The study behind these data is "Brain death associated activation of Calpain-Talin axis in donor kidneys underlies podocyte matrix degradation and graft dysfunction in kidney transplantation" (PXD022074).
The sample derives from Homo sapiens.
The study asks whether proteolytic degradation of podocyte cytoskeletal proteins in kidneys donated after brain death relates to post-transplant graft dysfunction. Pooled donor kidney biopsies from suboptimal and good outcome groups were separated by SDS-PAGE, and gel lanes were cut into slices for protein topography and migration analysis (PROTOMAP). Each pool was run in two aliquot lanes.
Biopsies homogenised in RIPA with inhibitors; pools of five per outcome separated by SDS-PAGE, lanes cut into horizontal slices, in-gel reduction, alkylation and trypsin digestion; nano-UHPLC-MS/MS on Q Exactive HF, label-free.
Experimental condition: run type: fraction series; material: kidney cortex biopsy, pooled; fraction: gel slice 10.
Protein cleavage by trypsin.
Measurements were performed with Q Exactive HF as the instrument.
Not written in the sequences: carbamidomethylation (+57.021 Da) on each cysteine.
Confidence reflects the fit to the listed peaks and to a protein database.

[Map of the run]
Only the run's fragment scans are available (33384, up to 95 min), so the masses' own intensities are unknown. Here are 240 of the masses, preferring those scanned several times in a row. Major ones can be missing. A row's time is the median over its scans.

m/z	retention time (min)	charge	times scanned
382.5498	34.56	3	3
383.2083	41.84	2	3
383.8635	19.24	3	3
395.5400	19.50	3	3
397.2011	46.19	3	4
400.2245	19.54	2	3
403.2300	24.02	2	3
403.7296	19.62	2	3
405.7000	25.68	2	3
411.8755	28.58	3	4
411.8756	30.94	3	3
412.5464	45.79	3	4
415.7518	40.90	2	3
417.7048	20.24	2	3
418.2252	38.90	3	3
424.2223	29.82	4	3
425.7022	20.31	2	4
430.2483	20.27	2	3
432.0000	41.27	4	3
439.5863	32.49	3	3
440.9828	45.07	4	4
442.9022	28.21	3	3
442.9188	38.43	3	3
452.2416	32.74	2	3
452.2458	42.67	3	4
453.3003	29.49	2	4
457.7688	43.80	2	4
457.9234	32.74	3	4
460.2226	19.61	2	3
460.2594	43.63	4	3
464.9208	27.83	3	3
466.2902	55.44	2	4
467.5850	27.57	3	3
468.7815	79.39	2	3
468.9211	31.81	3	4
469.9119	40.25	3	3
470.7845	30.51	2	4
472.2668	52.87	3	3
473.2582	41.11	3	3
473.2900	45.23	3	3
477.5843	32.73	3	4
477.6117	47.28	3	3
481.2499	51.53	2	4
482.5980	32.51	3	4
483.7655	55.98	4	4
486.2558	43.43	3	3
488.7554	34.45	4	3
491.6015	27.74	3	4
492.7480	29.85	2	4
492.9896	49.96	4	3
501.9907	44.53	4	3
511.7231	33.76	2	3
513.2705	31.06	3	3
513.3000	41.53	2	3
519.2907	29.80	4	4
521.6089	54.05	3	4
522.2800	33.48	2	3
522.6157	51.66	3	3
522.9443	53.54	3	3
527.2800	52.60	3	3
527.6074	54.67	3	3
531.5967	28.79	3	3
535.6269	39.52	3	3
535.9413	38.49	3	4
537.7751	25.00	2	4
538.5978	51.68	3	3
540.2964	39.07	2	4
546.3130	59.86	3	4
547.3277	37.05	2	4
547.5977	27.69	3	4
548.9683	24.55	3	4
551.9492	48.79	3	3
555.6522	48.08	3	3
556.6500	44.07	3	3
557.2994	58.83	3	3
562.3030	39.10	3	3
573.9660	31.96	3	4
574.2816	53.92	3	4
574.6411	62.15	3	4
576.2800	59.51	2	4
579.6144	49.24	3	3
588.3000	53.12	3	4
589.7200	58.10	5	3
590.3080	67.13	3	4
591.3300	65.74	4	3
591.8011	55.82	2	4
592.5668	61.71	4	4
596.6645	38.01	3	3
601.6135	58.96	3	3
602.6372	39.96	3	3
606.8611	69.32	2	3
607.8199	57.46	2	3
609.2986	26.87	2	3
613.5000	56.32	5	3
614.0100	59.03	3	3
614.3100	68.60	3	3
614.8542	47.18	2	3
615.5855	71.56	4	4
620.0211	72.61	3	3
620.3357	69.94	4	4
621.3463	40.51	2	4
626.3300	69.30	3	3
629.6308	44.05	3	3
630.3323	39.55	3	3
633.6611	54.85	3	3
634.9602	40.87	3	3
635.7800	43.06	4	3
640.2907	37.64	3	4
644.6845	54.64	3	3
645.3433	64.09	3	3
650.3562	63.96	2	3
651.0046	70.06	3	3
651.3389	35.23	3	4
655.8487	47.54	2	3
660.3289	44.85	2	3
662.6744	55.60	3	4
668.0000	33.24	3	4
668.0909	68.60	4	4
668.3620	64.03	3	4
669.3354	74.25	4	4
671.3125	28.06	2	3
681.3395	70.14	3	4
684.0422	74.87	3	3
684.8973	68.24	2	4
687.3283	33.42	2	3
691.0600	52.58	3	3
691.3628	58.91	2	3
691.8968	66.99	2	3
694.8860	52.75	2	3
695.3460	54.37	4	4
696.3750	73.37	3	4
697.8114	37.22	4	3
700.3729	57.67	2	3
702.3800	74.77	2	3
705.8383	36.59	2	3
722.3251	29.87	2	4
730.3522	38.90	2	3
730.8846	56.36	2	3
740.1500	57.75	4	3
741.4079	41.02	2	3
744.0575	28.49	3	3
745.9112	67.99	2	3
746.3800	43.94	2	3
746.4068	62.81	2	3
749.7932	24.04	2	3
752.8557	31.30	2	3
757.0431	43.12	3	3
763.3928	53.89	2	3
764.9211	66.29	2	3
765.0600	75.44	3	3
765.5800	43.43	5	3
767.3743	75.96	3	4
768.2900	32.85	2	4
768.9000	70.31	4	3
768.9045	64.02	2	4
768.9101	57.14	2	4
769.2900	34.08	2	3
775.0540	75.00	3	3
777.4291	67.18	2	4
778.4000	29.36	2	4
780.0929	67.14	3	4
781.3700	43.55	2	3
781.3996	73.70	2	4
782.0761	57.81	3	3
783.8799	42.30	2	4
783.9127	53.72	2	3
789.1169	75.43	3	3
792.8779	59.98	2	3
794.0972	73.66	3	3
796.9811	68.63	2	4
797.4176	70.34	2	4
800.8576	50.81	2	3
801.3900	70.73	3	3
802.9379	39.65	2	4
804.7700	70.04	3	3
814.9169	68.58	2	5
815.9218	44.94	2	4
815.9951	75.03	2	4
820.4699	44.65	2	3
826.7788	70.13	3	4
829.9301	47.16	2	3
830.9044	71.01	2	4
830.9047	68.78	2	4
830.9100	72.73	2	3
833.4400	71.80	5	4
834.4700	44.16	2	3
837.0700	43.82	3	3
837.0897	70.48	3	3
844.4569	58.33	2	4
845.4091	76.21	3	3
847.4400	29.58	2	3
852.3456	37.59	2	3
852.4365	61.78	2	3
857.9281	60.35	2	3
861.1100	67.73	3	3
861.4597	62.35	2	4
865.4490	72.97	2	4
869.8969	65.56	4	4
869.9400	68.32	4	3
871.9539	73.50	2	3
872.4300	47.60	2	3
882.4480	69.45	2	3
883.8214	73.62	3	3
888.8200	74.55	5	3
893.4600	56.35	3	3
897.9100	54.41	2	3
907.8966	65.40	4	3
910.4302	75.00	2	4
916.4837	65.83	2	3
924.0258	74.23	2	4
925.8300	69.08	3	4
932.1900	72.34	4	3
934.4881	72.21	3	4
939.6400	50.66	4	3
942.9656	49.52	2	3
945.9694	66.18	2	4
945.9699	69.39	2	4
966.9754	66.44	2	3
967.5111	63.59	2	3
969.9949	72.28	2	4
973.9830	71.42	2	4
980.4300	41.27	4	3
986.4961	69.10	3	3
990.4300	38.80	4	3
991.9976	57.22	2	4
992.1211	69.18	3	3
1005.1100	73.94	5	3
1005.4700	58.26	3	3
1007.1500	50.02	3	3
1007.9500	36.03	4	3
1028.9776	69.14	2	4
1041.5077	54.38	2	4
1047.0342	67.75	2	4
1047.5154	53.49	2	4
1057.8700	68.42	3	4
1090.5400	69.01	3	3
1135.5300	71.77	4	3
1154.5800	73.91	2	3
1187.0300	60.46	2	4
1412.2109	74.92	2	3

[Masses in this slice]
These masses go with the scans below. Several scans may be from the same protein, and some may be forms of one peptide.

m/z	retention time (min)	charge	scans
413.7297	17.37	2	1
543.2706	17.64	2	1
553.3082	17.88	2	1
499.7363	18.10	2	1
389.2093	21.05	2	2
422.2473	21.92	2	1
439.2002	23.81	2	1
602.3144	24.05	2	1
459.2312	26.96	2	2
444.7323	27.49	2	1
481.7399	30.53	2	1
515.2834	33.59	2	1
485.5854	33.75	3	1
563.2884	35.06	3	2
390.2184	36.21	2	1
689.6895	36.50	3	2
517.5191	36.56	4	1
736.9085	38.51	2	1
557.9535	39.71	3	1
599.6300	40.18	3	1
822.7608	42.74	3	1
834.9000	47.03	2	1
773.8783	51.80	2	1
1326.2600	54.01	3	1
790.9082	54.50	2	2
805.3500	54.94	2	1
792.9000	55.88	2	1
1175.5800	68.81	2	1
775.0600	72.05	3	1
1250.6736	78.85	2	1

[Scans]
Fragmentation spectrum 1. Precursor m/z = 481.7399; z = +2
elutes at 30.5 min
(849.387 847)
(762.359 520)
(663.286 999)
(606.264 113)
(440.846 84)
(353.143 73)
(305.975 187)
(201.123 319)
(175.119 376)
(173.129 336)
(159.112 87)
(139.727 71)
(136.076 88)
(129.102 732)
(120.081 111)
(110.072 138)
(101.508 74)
Ions assigned:
  173.129 a2
  175.119 y1
  201.123 b2
  606.264 y5
  663.286 y6
  762.359 y7
  849.387 y8
Candidate: ISVGGNMER (0.99)

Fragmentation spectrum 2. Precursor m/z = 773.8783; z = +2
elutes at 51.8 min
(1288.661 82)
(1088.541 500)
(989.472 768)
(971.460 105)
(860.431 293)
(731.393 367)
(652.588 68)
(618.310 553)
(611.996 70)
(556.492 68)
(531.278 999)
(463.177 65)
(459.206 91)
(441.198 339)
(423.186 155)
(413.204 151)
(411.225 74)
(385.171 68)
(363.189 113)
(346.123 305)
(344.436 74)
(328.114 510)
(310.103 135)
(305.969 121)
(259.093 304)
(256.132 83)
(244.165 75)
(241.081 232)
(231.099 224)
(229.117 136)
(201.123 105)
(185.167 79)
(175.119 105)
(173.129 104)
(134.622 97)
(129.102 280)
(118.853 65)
Ions assigned:
  129.102 y1-H2O
  173.129 internal SL-CO
  201.123 internal SL
  229.117 internal VE
  231.099 a2
  241.081 b2-H2O
  259.093 b2
  328.114 b3-H2O
  346.123 b3
  363.189 y3
  385.171 internal PASE
  441.198 b4-H2O
  459.206 b4
  531.278 y5
  618.310 y6
  731.393 y7
  860.431 y8
  971.460 y9-H2O
  989.472 y9
  1088.541 y10
  1288.661 y12
Candidate: EESLVEELSPASEK (0.99)

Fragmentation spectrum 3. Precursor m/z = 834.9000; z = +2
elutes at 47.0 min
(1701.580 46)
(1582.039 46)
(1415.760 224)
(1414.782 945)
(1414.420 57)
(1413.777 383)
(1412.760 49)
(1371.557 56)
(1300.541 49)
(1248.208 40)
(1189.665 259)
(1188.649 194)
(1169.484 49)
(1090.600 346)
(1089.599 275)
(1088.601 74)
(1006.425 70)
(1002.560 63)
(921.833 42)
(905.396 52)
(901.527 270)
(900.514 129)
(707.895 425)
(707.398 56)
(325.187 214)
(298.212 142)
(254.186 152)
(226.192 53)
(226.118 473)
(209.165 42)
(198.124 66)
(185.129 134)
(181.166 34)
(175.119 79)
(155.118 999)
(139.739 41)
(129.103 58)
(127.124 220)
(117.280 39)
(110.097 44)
Ions assigned:
  175.119 y1
  185.129 b2
  298.212 b3
  905.396 y7
  1006.425 y8
  1169.484 y9
  1300.541 y10
  1371.557 y11
Candidate: ALLAMYTNQAEQCR (0.90)

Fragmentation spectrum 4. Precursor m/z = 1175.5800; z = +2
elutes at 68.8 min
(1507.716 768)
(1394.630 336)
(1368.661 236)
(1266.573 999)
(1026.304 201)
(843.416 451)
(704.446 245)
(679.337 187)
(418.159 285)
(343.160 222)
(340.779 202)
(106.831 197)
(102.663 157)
Ions assigned:
  343.160 internal NEV
  418.159 b4
  843.416 b8
  1266.573 y11
  1394.630 y12
  1507.716 y13
Candidate: SSNEVLNVIQGNTTVDELMMR (0.90)

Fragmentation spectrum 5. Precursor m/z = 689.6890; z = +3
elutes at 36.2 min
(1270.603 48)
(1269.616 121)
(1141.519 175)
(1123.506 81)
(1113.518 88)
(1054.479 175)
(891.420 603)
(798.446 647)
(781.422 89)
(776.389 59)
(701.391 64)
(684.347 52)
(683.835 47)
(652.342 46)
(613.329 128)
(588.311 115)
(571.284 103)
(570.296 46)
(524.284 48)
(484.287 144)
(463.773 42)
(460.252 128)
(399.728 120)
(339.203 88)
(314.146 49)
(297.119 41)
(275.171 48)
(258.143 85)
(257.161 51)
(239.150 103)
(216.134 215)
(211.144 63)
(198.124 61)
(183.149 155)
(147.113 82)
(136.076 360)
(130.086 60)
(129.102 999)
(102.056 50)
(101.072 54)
Ions assigned:
  101.072 imm Q
  102.056 imm E
  129.102 y1-H2O
  130.086 y1-NH3
  136.076 imm Y
  147.113 y1
  183.149 internal PI-CO
  198.124 internal SK-H2O
  211.144 internal PI
  216.134 internal SK
  239.150 b2-NH3
  257.161 y2-H2O
  258.143 y2-NH3
  275.171 y2
  314.146 internal QGQ
  339.203 internal PIQ
  399.728 y7++
  460.252 y4
  463.773 y8++
  484.287 b4
  524.284 internal PIQGQ
  571.284 y5-NH3
  588.311 y5
  613.329 b5
  652.342 internal PIQGQQ
  683.835 b11++
  701.391 y6
  776.389 b6
  781.422 y7-NH3
  798.446 y7
  891.420 b7
  1054.479 b8
  1113.518 a9
  1123.506 b9-H2O
  1141.519 b9
  1269.616 b10
Candidate: VRIDEYDYSKPIQGQQK (0.99)

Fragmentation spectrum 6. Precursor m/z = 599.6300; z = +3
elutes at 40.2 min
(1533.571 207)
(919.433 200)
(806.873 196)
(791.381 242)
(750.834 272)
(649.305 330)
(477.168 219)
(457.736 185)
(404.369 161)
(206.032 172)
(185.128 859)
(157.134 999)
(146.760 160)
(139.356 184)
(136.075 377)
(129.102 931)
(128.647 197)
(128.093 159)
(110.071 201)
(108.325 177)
Ions assigned:
  129.102 y1-H2O
  136.075 imm Y
  157.134 a2
  185.128 b2
  649.305 y10++
  791.381 y6
  806.873 y13++
  919.433 y7
Candidate: ALLAMYTNQAEQCRK (0.90)

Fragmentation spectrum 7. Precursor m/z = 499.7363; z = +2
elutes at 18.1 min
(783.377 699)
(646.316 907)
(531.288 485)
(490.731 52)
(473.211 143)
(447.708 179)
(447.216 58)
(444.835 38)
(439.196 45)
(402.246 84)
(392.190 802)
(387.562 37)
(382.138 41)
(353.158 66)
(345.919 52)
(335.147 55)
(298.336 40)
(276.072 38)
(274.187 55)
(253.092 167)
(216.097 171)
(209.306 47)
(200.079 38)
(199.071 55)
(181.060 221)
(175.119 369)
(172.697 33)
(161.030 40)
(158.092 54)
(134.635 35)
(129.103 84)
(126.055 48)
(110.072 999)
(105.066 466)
Ions assigned:
  110.072 imm H
  158.092 y1-NH3
  175.119 y1
  199.071 b2-NH3
  216.097 b2
  253.092 internal HD
  274.187 y2
  335.147 b3-H2O
  353.158 b3
  382.138 internal HDE
  392.190 y6++
  402.246 y3
  447.216 y7-H2O++
  447.708 y7-NH3++
  490.731 precursor-H2O++
  531.288 y4
  646.316 y5
  783.377 y6
Candidate: SQHDEQVR (0.99)

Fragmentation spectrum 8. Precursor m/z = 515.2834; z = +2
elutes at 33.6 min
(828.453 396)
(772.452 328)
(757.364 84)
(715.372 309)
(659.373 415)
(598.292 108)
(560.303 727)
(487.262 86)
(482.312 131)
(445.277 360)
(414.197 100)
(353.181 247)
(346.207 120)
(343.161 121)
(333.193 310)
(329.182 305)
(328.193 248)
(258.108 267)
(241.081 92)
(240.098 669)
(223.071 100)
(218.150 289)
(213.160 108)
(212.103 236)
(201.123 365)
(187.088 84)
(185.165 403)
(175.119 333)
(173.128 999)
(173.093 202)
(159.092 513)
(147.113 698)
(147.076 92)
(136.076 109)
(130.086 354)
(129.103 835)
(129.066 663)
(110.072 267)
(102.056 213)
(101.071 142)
Ions assigned:
  101.071 imm Q
  102.056 a1
  129.103 y1-H2O
  130.086 y1-NH3
  147.113 y1
  185.165 internal LV-CO
  201.123 y2-NH3
  213.160 internal LV
  218.150 y2
  240.098 b2-H2O
  241.081 b2-NH3
  258.108 b2
  329.182 y3-NH3
  343.161 internal DVQ
  346.207 y3
  353.181 b3-H2O
  414.197 internal DVQA
  445.277 y4
  560.303 y5
  659.373 y6
  772.452 y7
Candidate: EQLVDVQAK (0.99)

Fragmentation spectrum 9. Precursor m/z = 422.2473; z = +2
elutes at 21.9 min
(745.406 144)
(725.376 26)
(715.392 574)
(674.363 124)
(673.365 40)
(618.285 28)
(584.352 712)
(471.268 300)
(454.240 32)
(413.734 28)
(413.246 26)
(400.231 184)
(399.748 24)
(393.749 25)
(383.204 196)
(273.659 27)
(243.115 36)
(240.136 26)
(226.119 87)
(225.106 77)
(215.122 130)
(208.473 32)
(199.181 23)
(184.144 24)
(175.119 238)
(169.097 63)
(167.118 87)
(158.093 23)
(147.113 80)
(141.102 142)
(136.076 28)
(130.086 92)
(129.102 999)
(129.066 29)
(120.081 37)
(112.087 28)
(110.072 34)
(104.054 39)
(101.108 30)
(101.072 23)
Ions assigned:
  101.072 imm Q
  101.108 a1
  104.054 imm M
  112.087 imm R-NH3
  141.102 internal AP-CO
  158.093 y1-NH3
  169.097 internal AP
  175.119 y1
  226.119 internal PQ
  243.115 b2-NH3
  383.204 y3-NH3
  400.231 y3
  413.246 precursor-H2O++
  413.734 precursor-NH3++
  454.240 y4-NH3
  471.268 y4
  584.352 y5
  715.392 y6
Candidate: KMIAPQR (0.99)

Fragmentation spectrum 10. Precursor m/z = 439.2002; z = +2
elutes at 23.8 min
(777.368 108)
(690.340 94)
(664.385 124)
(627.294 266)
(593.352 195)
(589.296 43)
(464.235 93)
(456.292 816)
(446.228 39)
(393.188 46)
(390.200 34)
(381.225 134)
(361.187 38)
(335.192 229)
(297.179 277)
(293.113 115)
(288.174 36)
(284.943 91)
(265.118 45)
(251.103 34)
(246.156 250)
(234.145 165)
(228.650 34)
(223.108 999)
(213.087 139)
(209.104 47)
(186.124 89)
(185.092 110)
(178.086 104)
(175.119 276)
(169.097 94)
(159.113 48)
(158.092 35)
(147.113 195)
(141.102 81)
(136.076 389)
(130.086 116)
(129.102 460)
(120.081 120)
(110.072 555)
Ions assigned:
  129.102 y1-H2O
  130.086 y1-NH3
  136.076 imm Y
  147.113 y1
  223.108 a2
  234.145 y2
  251.103 b2
  335.192 y3
  446.228 y4-H2O
  464.235 y4
  627.294 y5
Candidate: SYYETSK (0.99)

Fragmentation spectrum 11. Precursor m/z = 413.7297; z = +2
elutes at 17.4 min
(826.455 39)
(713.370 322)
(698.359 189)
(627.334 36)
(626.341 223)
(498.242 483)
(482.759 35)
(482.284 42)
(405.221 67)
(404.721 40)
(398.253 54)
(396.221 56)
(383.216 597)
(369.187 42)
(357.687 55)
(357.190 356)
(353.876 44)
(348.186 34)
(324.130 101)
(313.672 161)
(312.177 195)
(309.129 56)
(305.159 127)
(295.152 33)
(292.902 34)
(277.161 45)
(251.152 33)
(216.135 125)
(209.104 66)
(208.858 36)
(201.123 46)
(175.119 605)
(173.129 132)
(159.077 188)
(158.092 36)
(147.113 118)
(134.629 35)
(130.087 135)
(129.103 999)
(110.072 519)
Ions assigned:
  110.072 imm H
  158.092 y1-NH3
  173.129 a2
  175.119 y1
  201.123 b2
  209.104 internal AH
  216.135 internal SK
  295.152 y2-NH3
  305.159 y5-NH3++
  312.177 y2
  313.672 y5++
  324.130 internal DAH
  348.186 y6-H2O++
  357.190 y6++
  383.216 y3
  404.721 precursor-H2O++
  405.221 precursor-NH3++
  498.242 y4
  626.341 y5
  713.370 y6
  826.455 precursor
Candidate: LSKDAHR (0.99)

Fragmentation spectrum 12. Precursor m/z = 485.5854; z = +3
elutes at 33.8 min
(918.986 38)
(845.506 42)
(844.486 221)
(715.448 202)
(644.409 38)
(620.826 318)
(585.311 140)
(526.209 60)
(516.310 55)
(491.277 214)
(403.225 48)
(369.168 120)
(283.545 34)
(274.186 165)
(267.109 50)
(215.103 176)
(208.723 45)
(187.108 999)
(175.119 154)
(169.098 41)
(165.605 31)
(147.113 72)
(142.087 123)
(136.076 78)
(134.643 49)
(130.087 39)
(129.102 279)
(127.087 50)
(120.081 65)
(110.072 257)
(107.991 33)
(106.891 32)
Ions assigned:
  110.072 imm H
  175.119 y1
  187.108 a2
  215.103 b2
  267.109 internal HE
  274.186 y2
  403.225 y3
  491.277 y8++
  516.310 y4
  585.311 y10++
  620.826 y11++
  644.409 y5
  715.448 y6
  844.486 y7
Candidate: DVAGMHEAKLEVR (0.99)

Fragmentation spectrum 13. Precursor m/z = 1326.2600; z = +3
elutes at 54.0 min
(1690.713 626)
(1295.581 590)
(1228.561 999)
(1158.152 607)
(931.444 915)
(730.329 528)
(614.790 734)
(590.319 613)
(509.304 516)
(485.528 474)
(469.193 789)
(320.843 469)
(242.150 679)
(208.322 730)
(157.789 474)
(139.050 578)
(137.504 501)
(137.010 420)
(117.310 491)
Ions assigned:
  242.150 b2
  469.193 b4-NH3
  590.319 y5
  614.790 y11++
  931.444 y8
  1228.561 y11
Candidate: QLEDILSTYCVDNNQGGPGEDGAQGEPAEPEDAEKSR via the M+1 peak (0.50); else none of these (0.50)

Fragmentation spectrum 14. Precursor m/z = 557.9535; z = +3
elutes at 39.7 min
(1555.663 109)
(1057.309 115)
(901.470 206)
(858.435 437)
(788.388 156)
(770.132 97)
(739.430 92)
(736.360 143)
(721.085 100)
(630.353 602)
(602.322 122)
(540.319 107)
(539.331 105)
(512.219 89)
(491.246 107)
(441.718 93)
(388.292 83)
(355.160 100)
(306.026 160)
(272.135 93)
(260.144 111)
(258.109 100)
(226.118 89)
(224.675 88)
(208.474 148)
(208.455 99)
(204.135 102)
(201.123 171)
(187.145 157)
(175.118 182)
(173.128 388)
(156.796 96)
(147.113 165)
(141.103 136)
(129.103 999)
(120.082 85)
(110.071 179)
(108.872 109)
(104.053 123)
Ions assigned:
  104.053 imm M
  129.103 y1-H2O
  147.113 y1
  173.128 a2
  201.123 b2
  204.135 y2
  226.118 internal PAG
  258.109 internal AGE
  355.160 internal PAGE
  491.246 y14+++
  630.353 y6
  736.360 y14++
  858.435 y8
Candidate: LSPAGEMKPMPLSEGK (0.90)

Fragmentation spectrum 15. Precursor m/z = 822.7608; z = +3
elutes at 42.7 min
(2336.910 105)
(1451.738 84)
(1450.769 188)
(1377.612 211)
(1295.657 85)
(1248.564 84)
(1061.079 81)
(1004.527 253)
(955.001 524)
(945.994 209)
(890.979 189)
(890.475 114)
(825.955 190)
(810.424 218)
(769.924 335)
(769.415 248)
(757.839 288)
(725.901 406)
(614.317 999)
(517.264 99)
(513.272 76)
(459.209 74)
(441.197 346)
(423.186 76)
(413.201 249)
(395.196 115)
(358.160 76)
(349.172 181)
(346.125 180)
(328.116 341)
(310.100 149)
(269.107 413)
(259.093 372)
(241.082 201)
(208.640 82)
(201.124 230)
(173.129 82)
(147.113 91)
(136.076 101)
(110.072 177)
Relative to scan 2, this peptide measures about 919.52 Da heavier. The peaks in common include scan 2's b2, b3 and b4. Moved by the same mass: that scan's y5 to 1450.769 (y14 here).
Ions assigned:
  147.113 y1
  173.129 internal SL-CO
  201.124 internal SL
  241.082 b2-H2O
  259.093 b2
  328.116 b3-H2O
  346.125 b3
  358.160 internal VEE
  441.197 b4-H2O
  459.209 b4
  517.264 y5
  614.317 y6
  725.901 y14++
  769.415 y15++
  769.924 y15++ iso1
  810.424 y8
  825.955 y16++
  890.475 y17++
  890.979 y17++ iso1
  945.994 y18-H2O++
  955.001 y18++
  1004.527 y19++
  1061.079 y20++
  1450.769 y14
Candidate: EESLVEELSPASEKKPVPPSEGK (0.99)

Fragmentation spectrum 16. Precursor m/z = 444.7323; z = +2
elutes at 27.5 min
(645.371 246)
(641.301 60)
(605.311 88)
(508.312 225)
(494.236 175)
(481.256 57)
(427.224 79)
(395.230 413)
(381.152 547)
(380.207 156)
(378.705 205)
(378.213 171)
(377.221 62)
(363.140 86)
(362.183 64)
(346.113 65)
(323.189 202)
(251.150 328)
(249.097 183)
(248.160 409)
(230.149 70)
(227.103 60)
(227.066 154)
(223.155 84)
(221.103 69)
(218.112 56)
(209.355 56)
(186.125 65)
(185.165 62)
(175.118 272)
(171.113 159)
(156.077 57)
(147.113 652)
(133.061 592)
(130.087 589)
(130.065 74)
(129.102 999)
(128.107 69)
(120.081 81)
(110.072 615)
Ions assigned:
  110.072 imm H
  120.081 imm F
  129.102 y1-H2O
  130.087 y1-NH3
  147.113 y1
  223.155 internal HL-CO
  227.066 b2-NH3
  230.149 y2-H2O
  248.160 y2
  251.150 internal HL
  323.189 y5++
  363.140 b3-H2O
  377.221 y3-H2O
  378.213 y6-H2O++
  378.705 y6-NH3++
  381.152 b3
  395.230 y3
  494.236 b4
  508.312 y4
  641.301 b5
  645.371 y5
Candidate: DQHLFTK (0.99)

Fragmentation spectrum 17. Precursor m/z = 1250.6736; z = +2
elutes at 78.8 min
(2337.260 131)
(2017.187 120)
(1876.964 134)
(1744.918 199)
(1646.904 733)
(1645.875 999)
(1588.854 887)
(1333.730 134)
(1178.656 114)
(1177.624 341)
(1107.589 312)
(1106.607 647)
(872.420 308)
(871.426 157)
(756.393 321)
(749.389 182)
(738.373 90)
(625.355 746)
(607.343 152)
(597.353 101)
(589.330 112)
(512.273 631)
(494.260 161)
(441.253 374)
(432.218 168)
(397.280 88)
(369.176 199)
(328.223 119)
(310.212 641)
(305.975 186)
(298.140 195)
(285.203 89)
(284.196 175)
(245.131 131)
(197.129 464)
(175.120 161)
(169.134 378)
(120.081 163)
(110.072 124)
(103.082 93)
Ions assigned: none
Candidate: no peptide assigned

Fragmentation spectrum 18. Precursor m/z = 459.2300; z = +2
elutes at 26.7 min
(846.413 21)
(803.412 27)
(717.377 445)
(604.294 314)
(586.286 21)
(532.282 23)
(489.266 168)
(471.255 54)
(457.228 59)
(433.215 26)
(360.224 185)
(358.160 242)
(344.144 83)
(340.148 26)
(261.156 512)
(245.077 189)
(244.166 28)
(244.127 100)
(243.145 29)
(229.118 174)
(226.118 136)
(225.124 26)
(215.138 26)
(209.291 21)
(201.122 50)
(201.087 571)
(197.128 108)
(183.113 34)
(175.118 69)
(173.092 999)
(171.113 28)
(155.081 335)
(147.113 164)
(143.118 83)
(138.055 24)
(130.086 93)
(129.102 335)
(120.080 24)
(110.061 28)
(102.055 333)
Ions assigned:
  102.055 imm E
  129.102 y1-H2O
  130.086 y1-NH3
  147.113 y1
  173.092 a2
  201.087 b2
  201.122 internal LD-CO
  229.118 internal LD
  243.145 y2-H2O
  244.127 y2-NH3
  245.077 internal DE
  261.156 y2
  340.148 internal ELD-H2O
  344.144 internal DEV
  358.160 internal ELD
  360.224 y3
  457.228 internal LDEV
  471.255 y4-H2O
  489.266 y4
  586.286 y5-H2O
  604.294 y5
  717.377 y6
  846.413 y7
Candidate: AELDEVNK (0.90)

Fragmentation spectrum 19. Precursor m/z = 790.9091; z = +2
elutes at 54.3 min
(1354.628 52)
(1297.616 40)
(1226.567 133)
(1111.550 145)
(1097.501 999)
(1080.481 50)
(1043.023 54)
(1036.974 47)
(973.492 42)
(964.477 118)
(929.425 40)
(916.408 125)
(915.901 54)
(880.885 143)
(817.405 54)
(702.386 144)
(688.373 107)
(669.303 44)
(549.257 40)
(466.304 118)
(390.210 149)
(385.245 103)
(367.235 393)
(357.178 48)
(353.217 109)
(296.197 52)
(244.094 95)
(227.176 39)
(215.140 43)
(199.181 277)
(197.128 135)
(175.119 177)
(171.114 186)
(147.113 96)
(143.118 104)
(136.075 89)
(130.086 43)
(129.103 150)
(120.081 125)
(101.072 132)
Ions assigned:
  101.072 imm Q
  129.103 y1-H2O
  130.086 y1-NH3
  147.113 y1
  199.181 a2
  227.176 b2
  669.303 y11-NH3++
  1111.550 y9
  1297.616 y10
  1354.628 y11
Candidate: LLGWWPGMQEHVK (0.60); else none of these (0.40)

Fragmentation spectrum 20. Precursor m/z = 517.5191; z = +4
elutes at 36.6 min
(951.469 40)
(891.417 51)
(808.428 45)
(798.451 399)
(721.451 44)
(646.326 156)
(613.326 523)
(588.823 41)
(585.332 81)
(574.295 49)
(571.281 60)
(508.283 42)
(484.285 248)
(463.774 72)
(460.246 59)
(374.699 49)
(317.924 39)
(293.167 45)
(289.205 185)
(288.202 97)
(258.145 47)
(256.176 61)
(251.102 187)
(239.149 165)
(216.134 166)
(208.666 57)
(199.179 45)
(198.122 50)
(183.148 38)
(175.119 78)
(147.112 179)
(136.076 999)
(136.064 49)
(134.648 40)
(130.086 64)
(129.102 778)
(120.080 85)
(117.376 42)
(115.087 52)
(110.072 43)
Same neutral mass as scan 5, at another charge and at about the same time. Recurring here: scan 5's b4, b5, b7, y1, y4, y7 and y8++.
Ions assigned:
  120.080 b2-NH3++
  129.102 y1-H2O
  130.086 y1-NH3
  136.076 imm Y
  147.112 y1
  198.122 internal SK-H2O
  216.134 internal SK
  239.149 b2-NH3
  251.102 internal YS
  256.176 b2
  258.145 y2-NH3
  460.246 y4
  463.774 y8++
  484.285 b4
  571.281 y5-NH3
  585.332 a5
  588.823 y10++
  613.326 b5
  646.326 y11++
  798.451 y7
  891.417 b7
Candidate: VRIDEYDYSKPIQGQQK (0.99)

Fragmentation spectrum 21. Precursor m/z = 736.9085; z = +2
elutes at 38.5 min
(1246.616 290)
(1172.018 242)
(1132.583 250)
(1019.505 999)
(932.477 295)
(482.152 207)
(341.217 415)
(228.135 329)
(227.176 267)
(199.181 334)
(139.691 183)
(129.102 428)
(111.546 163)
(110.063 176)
Ions assigned:
  199.181 a2
  227.176 b2
  228.135 internal LN
  341.217 b3
  932.477 y8
  1019.505 y9
  1132.583 y10
  1246.616 y11
Candidate: ILNLSGNELKSER (0.90)

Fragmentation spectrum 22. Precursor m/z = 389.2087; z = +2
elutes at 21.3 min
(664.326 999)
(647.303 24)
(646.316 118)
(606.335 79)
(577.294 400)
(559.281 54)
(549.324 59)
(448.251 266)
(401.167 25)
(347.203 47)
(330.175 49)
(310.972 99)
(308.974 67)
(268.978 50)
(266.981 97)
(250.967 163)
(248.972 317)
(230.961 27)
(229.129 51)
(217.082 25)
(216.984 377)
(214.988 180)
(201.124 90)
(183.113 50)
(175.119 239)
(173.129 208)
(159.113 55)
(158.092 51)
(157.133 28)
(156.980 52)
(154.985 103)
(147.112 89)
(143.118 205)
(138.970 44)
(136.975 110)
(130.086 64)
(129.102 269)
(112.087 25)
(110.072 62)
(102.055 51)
Ions assigned:
  102.055 imm E
  112.087 imm R-NH3
  158.092 y1-NH3
  173.129 a2
  175.119 y1
  183.113 b2-H2O
  201.124 b2
  217.082 internal SE
  229.129 y2-NH3
  330.175 y3-NH3
  347.203 y3
  448.251 y4
  559.281 y5-H2O
  577.294 y5
  646.316 y6-H2O
  647.303 y6-NH3
  664.326 y6
Candidate: ISETTAR (0.99)

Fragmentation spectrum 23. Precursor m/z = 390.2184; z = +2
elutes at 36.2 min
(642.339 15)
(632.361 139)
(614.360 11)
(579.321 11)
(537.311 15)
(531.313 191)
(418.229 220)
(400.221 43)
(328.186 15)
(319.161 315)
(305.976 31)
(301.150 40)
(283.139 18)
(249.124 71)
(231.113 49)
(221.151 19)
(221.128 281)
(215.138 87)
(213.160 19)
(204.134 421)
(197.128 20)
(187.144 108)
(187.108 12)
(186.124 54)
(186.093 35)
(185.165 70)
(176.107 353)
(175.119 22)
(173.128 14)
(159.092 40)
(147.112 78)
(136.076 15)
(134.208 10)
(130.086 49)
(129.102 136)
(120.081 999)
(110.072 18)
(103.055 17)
Ions assigned:
  120.081 imm F
  129.102 y1-H2O
  130.086 y1-NH3
  147.112 y1
  185.165 internal IV-CO
  186.124 y2-H2O
  187.108 y2-NH3
  187.144 internal TI-CO
  197.128 internal TI-H2O
  204.134 y2
  213.160 internal IV
  215.138 internal TI
  221.128 a2
  231.113 b2-H2O
  249.124 b2
  301.150 y3-H2O
  319.161 y3
  328.186 internal IVD
  400.221 y4-H2O
  418.229 y4
  531.313 y5
  632.361 y6
Candidate: FTIVDGK (0.99)

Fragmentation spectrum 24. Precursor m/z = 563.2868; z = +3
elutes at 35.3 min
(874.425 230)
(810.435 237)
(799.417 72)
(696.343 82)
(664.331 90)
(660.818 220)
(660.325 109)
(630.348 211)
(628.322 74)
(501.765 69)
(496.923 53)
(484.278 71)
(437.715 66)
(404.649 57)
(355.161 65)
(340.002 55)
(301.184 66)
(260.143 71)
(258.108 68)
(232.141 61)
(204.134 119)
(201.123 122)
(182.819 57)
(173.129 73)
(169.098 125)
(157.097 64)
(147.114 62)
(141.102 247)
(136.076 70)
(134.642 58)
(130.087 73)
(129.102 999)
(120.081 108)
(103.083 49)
Against scan 14, this peptide measures about 16.00 Da heavier. Shared peaks include that scan's b2, y1, y2 and y6. Shifted by that mass: scan 14's y8 to 874.425.
Ions assigned:
  129.102 y1-H2O
  130.087 y1-NH3
  147.114 y1
  173.129 a2
  201.123 b2
  204.134 y2
  258.108 internal AGE
  355.161 internal PAGE
  437.715 y8++
  501.765 y9++
  628.322 y12-CH4SO++
  630.348 y6
  660.325 y12++
  810.435 y8-CH4SO
  874.425 y8
Candidate: LSPAGEMKPM[Oxidation]PLSEGK (0.90)

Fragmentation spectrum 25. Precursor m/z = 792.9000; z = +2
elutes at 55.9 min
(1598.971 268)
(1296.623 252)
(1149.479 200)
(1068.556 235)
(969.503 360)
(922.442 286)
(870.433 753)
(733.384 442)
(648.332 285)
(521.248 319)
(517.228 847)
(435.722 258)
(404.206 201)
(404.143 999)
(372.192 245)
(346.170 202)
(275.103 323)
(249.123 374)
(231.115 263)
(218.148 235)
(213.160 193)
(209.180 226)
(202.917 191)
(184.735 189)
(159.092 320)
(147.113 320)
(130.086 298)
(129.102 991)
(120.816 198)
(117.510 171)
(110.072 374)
Ions assigned:
  110.072 imm H
  129.102 y1-H2O
  130.086 y1-NH3
  147.113 y1
  213.160 internal LV
  218.148 y2
  275.103 b2
  404.143 b3
  435.722 y8++
  517.228 b4
  733.384 y7
  870.433 y8
  969.503 y9
  1068.556 y10
  1296.623 b11
Candidate: [Gln->pyro-Glu]-QYELVVHTDIDAAK (0.99)

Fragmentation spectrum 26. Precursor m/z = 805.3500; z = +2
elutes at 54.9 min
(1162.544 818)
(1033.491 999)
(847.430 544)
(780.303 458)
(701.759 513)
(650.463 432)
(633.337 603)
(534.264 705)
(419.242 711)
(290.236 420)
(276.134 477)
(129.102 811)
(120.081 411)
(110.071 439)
Ions assigned:
  419.242 y3
  534.264 y4
  633.337 y5
  847.430 y7
  1033.491 y9
  1162.544 y10
Candidate: ATDCEGEDVVDMLR (0.90)

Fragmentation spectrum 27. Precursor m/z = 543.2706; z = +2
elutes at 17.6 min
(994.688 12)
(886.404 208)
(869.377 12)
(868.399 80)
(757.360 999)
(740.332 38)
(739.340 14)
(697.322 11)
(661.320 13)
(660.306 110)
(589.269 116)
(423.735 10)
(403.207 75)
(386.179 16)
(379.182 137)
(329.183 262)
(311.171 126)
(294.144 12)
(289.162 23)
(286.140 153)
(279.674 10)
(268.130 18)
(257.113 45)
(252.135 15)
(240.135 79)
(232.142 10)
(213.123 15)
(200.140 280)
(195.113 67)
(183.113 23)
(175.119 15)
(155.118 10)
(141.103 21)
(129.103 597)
Ions assigned:
  175.119 y1
  183.113 b2-NH3
  200.140 b2
  232.142 y2
  240.135 b5-H2O++
  289.162 y3
  311.171 b3-H2O
  329.183 b3
  379.182 y8++
  386.179 y4-NH3
  403.207 y4
  589.269 y6
  660.306 y7
  740.332 y8-NH3
  757.360 y8
  868.399 y9-H2O
  869.377 y9-NH3
  886.404 y9
Candidate: AKEPAGENGGR (0.99)

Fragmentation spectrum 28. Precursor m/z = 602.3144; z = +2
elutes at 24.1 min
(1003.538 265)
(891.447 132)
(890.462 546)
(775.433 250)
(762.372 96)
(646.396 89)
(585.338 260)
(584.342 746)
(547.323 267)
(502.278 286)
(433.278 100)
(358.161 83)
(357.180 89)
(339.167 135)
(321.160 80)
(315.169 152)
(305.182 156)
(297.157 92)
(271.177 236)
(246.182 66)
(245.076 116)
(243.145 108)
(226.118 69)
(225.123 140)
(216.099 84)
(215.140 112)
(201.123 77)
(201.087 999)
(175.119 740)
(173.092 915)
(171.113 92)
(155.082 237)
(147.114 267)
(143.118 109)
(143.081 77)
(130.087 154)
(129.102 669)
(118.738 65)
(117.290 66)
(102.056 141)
Compared with scan 18, the neutral mass is about 286.17 Da heavier. The peaks in common include scan 18's b2 and y1. Moved by the same mass: scan 18's y2 to 547.323 (y5 here), y3 to 646.396 (y6 here), y4 to 775.433 (y7 here), y5 to 890.462 (y8 here), y6 to 1003.538 (y9 here).
Ions assigned:
  102.056 imm E
  129.102 y1-H2O
  130.087 y1-NH3
  147.114 y1
  173.092 a2
  201.087 b2
  201.123 y2-NH3
  243.145 internal NK
  245.076 internal DE
  305.182 y3
  358.161 internal ELD
  433.278 y4
  502.278 y9++
  547.323 y5
  646.396 y6
  775.433 y7
  890.462 y8
  1003.538 y9
Candidate: AELDEVNKSAK (0.99)

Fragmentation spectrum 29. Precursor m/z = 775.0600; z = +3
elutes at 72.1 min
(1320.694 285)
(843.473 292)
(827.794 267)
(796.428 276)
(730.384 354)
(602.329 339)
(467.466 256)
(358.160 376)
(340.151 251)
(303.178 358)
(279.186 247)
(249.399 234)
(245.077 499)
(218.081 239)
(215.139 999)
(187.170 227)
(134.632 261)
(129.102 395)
Ions assigned:
  215.139 a2
  245.077 internal DE
  303.178 y2
  340.151 b3-H2O
  358.160 b3
  602.329 y5
  730.384 y6
  796.428 y14++
  843.473 y7
  1320.694 y11
Candidate: ELDELMASLSDFKIQGLEQR via the M+1 peak (0.90)

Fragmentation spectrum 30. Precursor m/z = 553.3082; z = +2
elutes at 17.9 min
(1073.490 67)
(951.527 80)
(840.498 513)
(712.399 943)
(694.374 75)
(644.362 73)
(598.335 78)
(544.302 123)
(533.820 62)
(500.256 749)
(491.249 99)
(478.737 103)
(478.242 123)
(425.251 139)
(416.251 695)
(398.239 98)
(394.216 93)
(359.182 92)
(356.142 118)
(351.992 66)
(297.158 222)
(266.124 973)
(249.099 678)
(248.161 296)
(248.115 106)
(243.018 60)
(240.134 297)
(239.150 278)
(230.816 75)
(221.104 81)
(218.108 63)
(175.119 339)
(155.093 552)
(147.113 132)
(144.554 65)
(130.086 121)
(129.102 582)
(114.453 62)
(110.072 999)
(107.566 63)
Ions assigned:
  110.072 imm H
  129.102 y1-H2O
  130.086 y1-NH3
  147.113 y1
  240.134 internal APA
  248.115 b2-H2O
  248.161 y2
  249.099 b2-NH3
  266.124 b2
  297.158 internal PAGA
  394.216 b3
  398.239 y4-H2O
  416.251 y4
  425.251 internal QKPA
  544.302 y6
  712.399 y8
  840.498 y9
  951.527 y10-NH3
Candidate: HQKPAGAPATK (0.99)

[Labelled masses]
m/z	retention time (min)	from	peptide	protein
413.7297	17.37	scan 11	LSKDAHR	POR
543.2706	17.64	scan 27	AKEPAGENGGR	POR
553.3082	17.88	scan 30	HQKPAGAPATK	SRP72
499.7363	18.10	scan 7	SQHDEQVR	LMNB2
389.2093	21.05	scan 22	ISETTAR	PFKL
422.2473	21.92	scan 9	KMIAPQR	SPG7
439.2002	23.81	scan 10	SYYETSK	MAGED2
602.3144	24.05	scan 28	AELDEVNKSAK	LMNB2
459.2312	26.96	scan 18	AELDEVNK	LMNB2
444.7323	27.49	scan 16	DQHLFTK	SPG7
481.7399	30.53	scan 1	ISVGGNMER	UGT2A3
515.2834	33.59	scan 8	EQLVDVQAK	HKDC1
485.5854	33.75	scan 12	DVAGMHEAKLEVR	SPG7
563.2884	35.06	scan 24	LSPAGEMKPM[Oxidation]PLSEGK	BCL2L13
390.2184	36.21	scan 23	FTIVDGK	SPG7
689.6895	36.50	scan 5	VRIDEYDYSKPIQGQQK	SDHA
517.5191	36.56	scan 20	VRIDEYDYSKPIQGQQK	SDHA
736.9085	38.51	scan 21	ILNLSGNELKSER	NXF1
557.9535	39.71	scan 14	LSPAGEMKPMPLSEGK	BCL2L13
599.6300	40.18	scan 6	ALLAMYTNQAEQCRK	SRP72
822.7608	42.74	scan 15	EESLVEELSPASEKKPVPPSEGK	BCL2L13
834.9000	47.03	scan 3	ALLAMYTNQAEQCR	SRP72
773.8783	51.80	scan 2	EESLVEELSPASEK	BCL2L13
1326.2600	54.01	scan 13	QLEDILSTYCVDNNQGGPGEDGAQGEPAEPEDAEKSR via the M+1 peak (only a guess)	TXLNA, if the peptide is right
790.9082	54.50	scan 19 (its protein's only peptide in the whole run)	LLGWWPGMQEHVK (uncertain)	NYNRIN, if the peptide is right (rests on one peptide)
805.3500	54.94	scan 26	ATDCEGEDVVDMLR	HKDC1
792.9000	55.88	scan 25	[Gln->pyro-Glu]-QYELVVHTDIDAAK	POR
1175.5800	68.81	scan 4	SSNEVLNVIQGNTTVDELMMR	FAF1
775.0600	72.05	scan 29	ELDELMASLSDFKIQGLEQR via the M+1 peak	PXN
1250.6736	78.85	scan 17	not assigned	-

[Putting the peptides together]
- Scans 2, 14, 15 and 24: 3 peptides of Bcl-2-like protein 13 (BCL2L13, Q9BXK5). These scans cover residues 418-440 and 443-458 of its 485 residues.
- Scans 3, 6 and 30: 3 peptides of Signal recognition particle subunit SRP72 (SRP72, O76094). These scans cover residues 311-325 and 646-656 of its 671 residues.
- Scans 7, 18 and 28: 3 peptides of Lamin-B2 (LMNB2, Q03252). These scans cover residues 126-136 and 265-272 of its 620 residues.
- Scans 8 and 26: 2 peptides of Hexokinase HKDC1 (HKDC1, Q2TB90). These scans cover residues 482-490 and 624-637 of its 917 residues.
- Scans 9, 12, 16 and 23: 4 peptides of Mitochondrial inner membrane m-AAA protease component paraplegin (SPG7, Q9UQ90). These scans cover residues 295-301, 310-322, 613-619 and 756-762 of its 795 residues.
- Scans 11, 25 and 27: 3 peptides of NADPH--cytochrome P450 reductase (POR, P16435). These scans cover residues 98-104, 244-257 and 496-506 of its 677 residues.